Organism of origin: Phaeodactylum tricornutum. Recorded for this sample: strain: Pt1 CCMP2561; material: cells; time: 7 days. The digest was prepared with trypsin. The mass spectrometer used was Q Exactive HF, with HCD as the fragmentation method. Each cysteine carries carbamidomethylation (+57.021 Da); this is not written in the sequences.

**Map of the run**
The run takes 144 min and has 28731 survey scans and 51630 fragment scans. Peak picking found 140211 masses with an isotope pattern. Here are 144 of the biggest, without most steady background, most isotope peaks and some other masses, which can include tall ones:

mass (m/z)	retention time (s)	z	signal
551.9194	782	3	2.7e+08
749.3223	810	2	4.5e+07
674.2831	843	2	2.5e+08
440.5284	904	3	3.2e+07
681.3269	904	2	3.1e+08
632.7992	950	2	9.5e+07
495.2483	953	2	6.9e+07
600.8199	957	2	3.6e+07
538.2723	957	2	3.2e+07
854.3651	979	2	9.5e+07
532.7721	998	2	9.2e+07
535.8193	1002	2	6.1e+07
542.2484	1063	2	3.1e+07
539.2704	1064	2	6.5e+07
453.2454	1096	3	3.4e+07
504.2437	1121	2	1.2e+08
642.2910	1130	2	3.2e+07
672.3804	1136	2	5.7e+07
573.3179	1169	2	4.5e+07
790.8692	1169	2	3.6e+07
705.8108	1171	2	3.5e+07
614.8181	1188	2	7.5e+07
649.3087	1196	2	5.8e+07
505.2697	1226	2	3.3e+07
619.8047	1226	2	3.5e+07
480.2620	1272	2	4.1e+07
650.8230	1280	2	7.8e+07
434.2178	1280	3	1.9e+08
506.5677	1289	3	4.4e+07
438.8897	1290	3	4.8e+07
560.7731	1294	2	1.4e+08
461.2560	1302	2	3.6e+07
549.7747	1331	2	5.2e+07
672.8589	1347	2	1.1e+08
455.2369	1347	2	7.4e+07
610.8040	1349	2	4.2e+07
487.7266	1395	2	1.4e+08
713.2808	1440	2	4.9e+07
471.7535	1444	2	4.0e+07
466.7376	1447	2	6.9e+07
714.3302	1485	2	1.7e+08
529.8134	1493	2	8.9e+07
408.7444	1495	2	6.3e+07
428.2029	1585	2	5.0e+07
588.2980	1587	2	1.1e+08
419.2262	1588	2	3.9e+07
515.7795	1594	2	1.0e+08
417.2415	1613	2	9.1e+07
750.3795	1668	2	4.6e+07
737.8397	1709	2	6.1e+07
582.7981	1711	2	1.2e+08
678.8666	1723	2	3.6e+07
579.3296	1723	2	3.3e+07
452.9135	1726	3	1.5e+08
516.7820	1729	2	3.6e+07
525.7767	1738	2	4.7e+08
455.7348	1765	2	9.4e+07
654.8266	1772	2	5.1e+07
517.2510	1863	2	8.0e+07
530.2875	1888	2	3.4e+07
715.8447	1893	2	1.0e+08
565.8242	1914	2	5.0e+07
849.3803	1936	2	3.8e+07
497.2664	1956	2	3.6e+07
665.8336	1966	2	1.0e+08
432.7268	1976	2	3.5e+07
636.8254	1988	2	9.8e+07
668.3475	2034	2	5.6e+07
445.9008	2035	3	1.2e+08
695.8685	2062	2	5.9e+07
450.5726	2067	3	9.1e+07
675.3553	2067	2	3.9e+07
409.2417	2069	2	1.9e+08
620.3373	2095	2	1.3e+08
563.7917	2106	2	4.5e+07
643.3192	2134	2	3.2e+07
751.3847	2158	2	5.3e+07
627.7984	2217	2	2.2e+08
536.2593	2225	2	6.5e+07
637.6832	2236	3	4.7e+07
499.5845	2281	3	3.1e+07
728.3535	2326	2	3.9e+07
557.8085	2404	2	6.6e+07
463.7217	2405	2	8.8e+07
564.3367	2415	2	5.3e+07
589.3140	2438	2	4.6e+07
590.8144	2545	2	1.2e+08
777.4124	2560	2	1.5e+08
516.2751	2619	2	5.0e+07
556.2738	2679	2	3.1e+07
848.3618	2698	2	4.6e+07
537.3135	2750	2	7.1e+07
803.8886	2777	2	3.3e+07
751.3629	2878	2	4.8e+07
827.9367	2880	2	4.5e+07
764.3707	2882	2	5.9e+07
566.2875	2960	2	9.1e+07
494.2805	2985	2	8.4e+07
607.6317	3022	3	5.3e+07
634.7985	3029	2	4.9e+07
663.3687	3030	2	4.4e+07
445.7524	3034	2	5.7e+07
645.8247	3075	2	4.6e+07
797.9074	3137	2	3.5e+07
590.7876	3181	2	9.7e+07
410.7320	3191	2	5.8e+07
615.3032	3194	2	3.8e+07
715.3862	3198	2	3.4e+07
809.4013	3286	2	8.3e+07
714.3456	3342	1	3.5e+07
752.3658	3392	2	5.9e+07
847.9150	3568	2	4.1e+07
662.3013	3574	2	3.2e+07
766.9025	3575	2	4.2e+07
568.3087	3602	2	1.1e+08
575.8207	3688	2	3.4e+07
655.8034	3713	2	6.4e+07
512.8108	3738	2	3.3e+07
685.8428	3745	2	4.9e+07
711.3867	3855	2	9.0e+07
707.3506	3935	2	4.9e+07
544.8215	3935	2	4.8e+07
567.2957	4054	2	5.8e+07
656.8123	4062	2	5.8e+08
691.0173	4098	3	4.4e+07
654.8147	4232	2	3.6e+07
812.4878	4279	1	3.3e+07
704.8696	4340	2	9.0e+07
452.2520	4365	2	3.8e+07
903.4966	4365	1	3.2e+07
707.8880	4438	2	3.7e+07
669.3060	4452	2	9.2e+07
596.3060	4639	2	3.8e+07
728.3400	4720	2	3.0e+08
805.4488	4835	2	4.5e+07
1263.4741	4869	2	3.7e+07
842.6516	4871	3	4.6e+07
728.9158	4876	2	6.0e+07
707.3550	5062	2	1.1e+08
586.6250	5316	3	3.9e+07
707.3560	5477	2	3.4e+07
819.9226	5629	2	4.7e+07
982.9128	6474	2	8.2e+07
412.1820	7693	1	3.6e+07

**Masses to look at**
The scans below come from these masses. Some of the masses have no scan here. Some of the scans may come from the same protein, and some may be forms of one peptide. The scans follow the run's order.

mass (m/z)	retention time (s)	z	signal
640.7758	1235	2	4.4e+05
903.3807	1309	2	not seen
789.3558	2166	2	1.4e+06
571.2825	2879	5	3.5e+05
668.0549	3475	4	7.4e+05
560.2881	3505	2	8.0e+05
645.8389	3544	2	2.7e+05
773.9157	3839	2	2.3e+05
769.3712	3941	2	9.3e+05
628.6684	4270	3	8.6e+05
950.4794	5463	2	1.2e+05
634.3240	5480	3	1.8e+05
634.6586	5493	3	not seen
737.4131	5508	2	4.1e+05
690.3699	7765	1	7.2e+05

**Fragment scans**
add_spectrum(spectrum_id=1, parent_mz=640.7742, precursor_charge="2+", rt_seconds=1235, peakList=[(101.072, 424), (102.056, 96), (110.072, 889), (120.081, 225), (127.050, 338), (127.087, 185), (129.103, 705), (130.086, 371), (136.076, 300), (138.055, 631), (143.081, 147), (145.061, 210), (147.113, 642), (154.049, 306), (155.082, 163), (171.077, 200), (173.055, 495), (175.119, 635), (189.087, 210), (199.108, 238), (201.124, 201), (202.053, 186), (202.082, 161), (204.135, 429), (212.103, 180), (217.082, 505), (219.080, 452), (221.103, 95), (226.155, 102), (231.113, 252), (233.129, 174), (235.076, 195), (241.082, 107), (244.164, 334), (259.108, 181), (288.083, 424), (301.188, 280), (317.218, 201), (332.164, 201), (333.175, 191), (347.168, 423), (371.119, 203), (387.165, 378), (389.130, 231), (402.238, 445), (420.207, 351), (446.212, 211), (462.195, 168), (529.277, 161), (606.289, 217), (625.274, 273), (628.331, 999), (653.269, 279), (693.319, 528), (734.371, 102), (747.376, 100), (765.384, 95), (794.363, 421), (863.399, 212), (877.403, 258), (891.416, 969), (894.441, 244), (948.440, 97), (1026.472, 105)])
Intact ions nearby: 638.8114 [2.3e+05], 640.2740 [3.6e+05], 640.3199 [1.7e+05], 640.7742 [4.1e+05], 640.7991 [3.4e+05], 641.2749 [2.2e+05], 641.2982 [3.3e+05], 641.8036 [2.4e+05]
What it could be:
1. GDDTPTSWSGEK via the M+1 peak [very high, 99%]
Explained peaks:
mz,ion
102.056,E immonium
129.103,y1-H2O+
130.086,y1-NH3+
145.061,a2+
147.113,y1+
173.055,b2+
288.083,b3+
333.175,y3+
347.168,y6++
371.119,b4-H2O+
389.130,b4+
420.207,y4+
446.212,y8++
462.195,int(TSWS)
606.289,y5+
693.319,y6+
794.363,y7+
891.416,y8+

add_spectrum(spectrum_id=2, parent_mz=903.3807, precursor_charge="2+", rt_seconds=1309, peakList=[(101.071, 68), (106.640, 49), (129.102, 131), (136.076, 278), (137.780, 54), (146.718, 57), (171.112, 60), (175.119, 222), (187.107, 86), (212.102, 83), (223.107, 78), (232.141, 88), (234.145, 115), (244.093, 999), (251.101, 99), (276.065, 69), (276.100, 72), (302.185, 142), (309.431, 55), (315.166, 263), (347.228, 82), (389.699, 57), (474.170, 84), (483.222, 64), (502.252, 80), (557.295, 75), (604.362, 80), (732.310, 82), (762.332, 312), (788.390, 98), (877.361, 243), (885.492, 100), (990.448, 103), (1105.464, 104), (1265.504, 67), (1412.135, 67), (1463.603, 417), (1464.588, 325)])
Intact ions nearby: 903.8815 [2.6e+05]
What it could be:
1. AGDVPTCDLDCQNQGR [very high, 99%]
Explained peaks:
mz,ion
101.071,a2+
175.119,y1+
232.141,y2+
244.093,b3+
276.065,int(CD)
474.170,int(PTCD)
732.310,y12++
762.332,y6+
877.361,y7+
990.448,y8+
1105.464,y9+
1265.504,y10+
1463.603,y12+

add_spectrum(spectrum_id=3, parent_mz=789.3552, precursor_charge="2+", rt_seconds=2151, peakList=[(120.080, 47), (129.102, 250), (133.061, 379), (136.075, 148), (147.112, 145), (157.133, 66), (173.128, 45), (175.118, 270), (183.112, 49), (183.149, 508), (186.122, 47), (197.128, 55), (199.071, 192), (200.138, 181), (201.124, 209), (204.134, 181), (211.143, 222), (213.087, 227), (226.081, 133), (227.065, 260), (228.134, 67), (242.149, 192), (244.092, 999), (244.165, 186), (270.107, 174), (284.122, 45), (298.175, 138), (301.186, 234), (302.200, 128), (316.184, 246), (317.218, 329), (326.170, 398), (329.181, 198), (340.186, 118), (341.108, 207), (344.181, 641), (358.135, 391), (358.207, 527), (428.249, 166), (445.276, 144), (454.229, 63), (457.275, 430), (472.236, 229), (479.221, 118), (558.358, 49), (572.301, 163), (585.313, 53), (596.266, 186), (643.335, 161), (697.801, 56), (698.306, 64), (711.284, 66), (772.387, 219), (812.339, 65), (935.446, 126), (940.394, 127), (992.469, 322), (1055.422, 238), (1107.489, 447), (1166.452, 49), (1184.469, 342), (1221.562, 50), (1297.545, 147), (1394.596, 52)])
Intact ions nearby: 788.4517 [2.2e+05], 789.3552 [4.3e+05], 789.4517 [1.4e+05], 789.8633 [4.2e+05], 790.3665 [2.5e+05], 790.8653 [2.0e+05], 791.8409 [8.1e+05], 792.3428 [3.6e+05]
What it could be:
1. DQNIDGYEADVGGPK [very high, 99%]
Explained peaks:
mz,ion
129.102,y1-H2O+
136.075,Y immonium
147.112,y1+
226.081,b2-H2O+
227.065,b2-NH3+
244.092,b2+
244.165,y2+
301.186,y3+
341.108,b3-NH3+
358.135,b3+
358.207,y4+
457.275,y5+
572.301,y6+
643.335,y7+
772.387,y8+
935.446,y9+
992.469,y10+
1107.489,y11+

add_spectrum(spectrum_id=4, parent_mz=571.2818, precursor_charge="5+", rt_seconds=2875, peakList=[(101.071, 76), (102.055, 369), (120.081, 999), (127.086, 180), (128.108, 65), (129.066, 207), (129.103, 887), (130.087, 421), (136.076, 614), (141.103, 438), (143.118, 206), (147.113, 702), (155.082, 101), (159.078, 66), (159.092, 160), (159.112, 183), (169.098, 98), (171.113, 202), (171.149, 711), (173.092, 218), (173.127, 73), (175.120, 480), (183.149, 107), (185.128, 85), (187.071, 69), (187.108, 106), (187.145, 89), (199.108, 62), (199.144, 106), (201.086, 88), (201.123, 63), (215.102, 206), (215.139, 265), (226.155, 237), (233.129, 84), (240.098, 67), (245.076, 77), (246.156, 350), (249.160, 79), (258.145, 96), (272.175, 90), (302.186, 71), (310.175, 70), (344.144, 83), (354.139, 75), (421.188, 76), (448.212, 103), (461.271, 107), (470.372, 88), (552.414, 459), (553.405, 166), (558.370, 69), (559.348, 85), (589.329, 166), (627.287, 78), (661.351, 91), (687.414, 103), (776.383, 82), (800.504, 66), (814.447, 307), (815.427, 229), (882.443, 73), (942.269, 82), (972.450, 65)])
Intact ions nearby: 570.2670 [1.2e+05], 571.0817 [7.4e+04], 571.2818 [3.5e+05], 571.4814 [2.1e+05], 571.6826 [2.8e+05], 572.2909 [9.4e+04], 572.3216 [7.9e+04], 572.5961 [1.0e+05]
What it could be: no peptide assigned

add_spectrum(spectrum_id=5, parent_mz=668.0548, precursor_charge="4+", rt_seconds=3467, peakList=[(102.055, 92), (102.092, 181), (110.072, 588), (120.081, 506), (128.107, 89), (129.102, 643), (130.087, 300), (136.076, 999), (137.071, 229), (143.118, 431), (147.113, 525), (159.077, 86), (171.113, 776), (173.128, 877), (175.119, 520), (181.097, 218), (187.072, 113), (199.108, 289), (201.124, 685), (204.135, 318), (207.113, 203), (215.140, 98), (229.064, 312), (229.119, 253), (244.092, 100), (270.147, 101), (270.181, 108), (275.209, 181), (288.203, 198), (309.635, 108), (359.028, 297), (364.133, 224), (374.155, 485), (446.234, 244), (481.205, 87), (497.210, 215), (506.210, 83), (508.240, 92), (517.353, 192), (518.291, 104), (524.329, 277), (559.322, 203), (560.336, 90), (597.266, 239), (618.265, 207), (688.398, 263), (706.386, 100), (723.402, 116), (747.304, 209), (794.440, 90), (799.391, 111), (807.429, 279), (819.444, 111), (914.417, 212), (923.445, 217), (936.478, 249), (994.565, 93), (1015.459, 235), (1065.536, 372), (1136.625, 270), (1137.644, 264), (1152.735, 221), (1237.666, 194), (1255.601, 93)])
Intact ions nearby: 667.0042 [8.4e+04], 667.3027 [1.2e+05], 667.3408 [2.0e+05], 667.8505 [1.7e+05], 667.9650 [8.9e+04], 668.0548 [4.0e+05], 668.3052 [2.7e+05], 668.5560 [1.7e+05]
What it could be:
1. HLDDHEYTVTVEDVTDCDHVLR via the M+1 peak [high, 90%]
Explained peaks:
mz,ion
102.055,E immonium
110.072,H immonium
136.076,Y immonium
175.119,y1+
288.203,y2+
309.635,b5++
374.155,b6++
481.205,b4+
497.210,b8-H2O++
506.210,b8++
508.240,y8++
524.329,y4+
597.266,b10-H2O++
618.265,b5+
747.304,b6+
799.391,y6+
914.417,y7+
1015.459,y8+

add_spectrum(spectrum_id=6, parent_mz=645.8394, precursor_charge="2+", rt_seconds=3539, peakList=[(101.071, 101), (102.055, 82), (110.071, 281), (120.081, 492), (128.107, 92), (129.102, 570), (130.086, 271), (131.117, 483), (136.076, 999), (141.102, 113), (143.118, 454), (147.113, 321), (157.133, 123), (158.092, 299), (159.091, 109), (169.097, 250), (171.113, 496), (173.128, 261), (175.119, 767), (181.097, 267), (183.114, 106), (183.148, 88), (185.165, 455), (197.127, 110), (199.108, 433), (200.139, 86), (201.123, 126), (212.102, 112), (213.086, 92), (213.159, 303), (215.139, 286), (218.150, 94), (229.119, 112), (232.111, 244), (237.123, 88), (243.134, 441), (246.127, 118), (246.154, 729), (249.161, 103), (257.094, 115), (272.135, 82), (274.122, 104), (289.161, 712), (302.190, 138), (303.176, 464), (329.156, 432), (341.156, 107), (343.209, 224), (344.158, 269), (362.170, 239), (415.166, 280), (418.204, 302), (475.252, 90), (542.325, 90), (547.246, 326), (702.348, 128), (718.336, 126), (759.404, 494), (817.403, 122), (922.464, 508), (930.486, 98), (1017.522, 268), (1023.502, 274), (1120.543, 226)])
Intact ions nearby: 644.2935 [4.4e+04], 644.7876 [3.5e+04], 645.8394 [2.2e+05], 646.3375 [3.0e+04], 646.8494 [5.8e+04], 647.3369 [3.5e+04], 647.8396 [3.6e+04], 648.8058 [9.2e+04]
What it could be:
1. GIPTYLVEDAGR [very high, 99%]
Explained peaks:
mz,ion
102.055,E immonium
136.076,Y immonium
143.118,a2+
158.092,y1-NH3+
171.113,b2+
175.119,y1+
303.176,y3+
344.158,int(PTY-H2O)
362.170,int(PTY)
418.204,y4+
475.252,int(IPTY)
547.246,y5+
759.404,y7+
922.464,y8+
1023.502,y9+
1120.543,y10+

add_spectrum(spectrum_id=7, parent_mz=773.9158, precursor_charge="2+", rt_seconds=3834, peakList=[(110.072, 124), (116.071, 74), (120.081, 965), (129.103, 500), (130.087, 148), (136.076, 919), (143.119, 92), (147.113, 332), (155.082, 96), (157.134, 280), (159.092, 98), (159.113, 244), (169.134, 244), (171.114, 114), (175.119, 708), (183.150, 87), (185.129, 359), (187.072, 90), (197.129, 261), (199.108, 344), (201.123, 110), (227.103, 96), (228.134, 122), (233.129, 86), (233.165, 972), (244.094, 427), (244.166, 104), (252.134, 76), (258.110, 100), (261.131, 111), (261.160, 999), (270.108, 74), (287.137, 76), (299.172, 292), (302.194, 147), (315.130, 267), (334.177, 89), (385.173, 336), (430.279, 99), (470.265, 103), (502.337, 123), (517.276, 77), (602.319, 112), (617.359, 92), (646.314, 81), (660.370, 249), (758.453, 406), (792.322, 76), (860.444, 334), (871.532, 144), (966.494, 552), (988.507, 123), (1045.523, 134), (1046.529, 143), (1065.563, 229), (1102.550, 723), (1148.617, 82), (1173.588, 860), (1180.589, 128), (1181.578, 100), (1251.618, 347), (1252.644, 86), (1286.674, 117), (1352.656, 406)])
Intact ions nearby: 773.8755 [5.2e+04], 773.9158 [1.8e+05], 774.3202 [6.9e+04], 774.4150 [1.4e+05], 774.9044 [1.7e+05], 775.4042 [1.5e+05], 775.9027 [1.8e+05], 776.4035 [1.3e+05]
What it could be:
1. FLIAGGGAAETEAALR [very high, 99%]
Explained peaks:
mz,ion
120.081,F immonium
175.119,y1+
233.165,a2+
261.160,b2+
299.172,int(IAGG)
430.279,y4+
660.370,y6+
860.444,y8+
988.507,b11+
1045.523,y11+
1046.529,y11+ iso1
1102.550,y12+
1173.588,y13+
1286.674,y14+

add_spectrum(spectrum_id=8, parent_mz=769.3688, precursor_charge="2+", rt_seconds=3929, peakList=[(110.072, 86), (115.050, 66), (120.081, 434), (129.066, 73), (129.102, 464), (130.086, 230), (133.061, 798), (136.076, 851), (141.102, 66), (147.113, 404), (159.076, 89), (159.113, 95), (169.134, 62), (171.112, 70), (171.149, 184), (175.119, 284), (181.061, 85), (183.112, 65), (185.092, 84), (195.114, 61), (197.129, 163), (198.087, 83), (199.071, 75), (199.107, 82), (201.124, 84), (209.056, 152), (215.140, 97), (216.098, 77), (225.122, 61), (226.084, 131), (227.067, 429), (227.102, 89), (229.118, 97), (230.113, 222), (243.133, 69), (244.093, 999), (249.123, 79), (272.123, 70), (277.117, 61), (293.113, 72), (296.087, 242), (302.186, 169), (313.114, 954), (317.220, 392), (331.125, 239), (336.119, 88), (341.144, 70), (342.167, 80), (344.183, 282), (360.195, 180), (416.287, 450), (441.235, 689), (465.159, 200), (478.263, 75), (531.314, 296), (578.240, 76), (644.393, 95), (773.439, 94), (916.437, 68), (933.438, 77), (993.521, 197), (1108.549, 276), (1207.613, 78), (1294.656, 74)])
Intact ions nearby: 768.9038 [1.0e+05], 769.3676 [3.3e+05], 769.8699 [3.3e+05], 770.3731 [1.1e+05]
What it could be:
1. DQSVDGYEIDVGLK [very high, 99%]
Explained peaks:
mz,ion
129.102,y1-H2O+
130.086,y1-NH3+
136.076,Y immonium
147.113,y1+
171.112,int(GL)
201.124,int(ID-CO)
215.140,int(EI-CO)
216.098,a2+
225.122,int(EI-H2O)
226.084,b2-H2O+
227.067,b2-NH3+
229.118,int(ID)
243.133,int(EI)
244.093,b2+
272.123,int(VDG)
293.113,int(YE)
313.114,b3-H2O+
317.220,y3+
331.125,b3+
336.119,int(DGY)
416.287,y4+
465.159,int(DGYE)
531.314,y5+
644.393,y6+
773.439,y7+
993.521,y9+
1108.549,y10+
1207.613,y11+
1294.656,y12+

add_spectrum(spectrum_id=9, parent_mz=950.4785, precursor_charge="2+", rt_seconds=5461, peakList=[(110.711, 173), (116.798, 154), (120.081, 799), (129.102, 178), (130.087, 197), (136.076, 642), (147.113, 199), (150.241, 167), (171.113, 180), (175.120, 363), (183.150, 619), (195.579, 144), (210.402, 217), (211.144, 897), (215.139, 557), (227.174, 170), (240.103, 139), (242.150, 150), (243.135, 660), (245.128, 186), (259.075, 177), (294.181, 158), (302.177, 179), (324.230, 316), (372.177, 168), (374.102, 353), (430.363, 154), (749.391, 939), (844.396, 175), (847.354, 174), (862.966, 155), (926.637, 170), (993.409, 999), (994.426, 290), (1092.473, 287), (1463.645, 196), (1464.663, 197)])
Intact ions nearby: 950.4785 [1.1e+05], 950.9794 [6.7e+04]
What it could be:
1. ILPLLEEVGSEEETEGR [high, 90%]
Explained peaks:
mz,ion
175.120,y1+
227.174,b2+
324.230,b3+
993.409,y9+
1092.473,y10+
1463.645,y13+

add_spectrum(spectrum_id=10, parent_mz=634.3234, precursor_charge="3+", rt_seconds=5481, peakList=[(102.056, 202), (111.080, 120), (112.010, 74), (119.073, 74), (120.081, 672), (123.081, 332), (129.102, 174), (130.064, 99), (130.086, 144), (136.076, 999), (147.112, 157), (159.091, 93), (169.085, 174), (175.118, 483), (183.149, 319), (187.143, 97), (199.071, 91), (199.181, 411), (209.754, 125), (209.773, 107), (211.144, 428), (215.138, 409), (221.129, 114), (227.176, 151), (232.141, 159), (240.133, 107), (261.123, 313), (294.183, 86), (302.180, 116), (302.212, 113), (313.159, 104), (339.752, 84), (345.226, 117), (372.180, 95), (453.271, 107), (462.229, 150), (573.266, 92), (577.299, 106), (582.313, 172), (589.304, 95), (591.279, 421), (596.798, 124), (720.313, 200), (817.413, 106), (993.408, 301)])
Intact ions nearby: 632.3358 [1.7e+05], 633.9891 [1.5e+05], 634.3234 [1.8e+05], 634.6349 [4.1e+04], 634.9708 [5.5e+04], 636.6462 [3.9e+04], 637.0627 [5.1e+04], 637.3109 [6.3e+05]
What it could be:
1. ILPLLEEVGSEEETEGR via the M+1 peak [high, 90%]
Explained peaks:
mz,ion
102.056,E immonium
175.118,y1+
199.181,a2+
227.176,b2+
232.141,y2+
453.271,int(PLLE)
462.229,y4+
573.266,y5-H2O+
582.313,int(PLLEE)
720.313,y6+
993.408,y9+

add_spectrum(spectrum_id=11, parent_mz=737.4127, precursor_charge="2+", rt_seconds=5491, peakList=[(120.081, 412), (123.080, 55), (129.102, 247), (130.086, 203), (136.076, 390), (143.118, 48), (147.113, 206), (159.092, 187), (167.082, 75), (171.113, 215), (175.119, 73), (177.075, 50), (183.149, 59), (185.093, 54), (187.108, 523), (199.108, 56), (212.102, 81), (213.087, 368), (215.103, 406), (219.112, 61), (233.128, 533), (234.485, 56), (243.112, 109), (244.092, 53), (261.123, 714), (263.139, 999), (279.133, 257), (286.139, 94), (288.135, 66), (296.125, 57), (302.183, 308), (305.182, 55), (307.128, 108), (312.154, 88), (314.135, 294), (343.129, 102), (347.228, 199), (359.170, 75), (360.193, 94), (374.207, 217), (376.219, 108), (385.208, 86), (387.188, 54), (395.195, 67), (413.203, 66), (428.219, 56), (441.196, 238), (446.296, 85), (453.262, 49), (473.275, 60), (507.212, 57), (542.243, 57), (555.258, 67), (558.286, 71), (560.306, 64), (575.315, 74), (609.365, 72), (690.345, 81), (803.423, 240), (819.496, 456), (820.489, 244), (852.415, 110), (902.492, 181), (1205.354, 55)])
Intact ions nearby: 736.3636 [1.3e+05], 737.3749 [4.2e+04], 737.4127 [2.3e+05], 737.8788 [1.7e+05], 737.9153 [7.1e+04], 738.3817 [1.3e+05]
What it could be:
1. TPDVEIPLYVSLK [very high, 99%]
Explained peaks:
mz,ion
129.102,y1-H2O+
130.086,y1-NH3+
136.076,Y immonium
147.113,y1+
171.113,a2+
199.108,b2+
286.139,a3+
296.125,b3-H2O+
312.154,int(PDV)
314.135,b3+
347.228,y3+
374.207,int(PLY)
385.208,a4+
395.195,b4-H2O+
413.203,b4+
441.196,int(PDVE)
446.296,y4+
473.275,int(PLYV)
542.243,b5+
560.306,int(PLYVS)
609.365,y5+
819.496,y7+

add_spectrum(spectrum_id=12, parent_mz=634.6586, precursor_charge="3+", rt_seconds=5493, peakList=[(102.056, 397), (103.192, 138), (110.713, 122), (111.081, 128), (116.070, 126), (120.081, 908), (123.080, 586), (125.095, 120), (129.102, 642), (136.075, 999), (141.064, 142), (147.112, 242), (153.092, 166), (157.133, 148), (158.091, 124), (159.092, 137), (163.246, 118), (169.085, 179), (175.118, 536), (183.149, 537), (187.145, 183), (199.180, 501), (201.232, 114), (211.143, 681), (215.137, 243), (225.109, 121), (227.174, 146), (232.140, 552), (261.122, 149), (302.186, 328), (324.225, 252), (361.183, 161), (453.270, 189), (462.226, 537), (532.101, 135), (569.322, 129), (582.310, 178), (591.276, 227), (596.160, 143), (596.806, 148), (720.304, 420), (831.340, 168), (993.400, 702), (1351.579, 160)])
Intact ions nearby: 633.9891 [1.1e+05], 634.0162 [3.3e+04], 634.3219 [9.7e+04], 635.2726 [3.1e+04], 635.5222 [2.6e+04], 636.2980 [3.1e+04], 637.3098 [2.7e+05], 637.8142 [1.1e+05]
What it could be:
1. ILPLLEEVGSEEETEGR via the M+2 peak [very high, 99%]
Explained peaks:
mz,ion
102.056,E immonium
158.091,y1-NH3+
175.118,y1+
199.180,a2+
227.174,b2+
232.140,y2+
324.225,b3+
361.183,y3+
453.270,int(PLLE)
462.226,y4+
582.310,int(PLLEE)
591.276,y5+
720.304,y6+
831.340,y7-H2O+
993.400,y9+

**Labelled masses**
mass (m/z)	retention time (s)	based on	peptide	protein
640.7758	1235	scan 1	GDDTPTSWSGEK via the M+1 peak	Uncharacterized protein (B7FVF0)
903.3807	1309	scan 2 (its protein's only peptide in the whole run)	AGDVPTCDLDCQNQGR	EGF-like domain-containing protein (B7FY76) (rests on one peptide)
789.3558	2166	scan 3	DQNIDGYEADVGGPK	Uncharacterized protein (B7FVF0)
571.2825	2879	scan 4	no label	-
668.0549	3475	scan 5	HLDDHEYTVTVEDVTDCDHVLR via the M+1 peak	J domain-containing protein (B7FRV0)
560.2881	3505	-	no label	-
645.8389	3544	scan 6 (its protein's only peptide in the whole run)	GIPTYLVEDAGR	peptidyl-tRNA hydrolase (A0A8J9X121) (rests on one peptide)
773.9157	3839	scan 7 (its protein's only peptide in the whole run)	FLIAGGGAAETEAALR	T-complex protein 1 subunit delta (A0A8J9TGA2) (rests on one peptide)
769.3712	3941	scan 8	DQSVDGYEIDVGLK	Uncharacterized protein (B7FVF0)
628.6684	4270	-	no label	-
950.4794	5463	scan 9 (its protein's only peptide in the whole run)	ILPLLEEVGSEEETEGR	Uncharacterized protein (A0A8J9S2T8) (rests on one peptide)
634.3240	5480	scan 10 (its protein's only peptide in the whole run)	ILPLLEEVGSEEETEGR via the M+1 peak	Uncharacterized protein (A0A8J9S2T8) (rests on one peptide)
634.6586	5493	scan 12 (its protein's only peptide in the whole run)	ILPLLEEVGSEEETEGR via the M+2 peak	Uncharacterized protein (A0A8J9S2T8) (rests on one peptide)
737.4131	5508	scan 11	TPDVEIPLYVSLK	J domain-containing protein (B7FRV0)
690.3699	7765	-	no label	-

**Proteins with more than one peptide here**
- Scans 1, 3 and 8: 3 peptides of Uncharacterized protein (PHATRDRAFT_44725, B7FVF0). These scans cover residues 42-56, 66-79 and 94-105 of its 162 residues.
- Scans 5 and 11: 2 peptides of J domain-containing protein (PHATRDRAFT_18036, B7FRV0). These scans cover residues 147-159 and 313-334 of its 385 residues.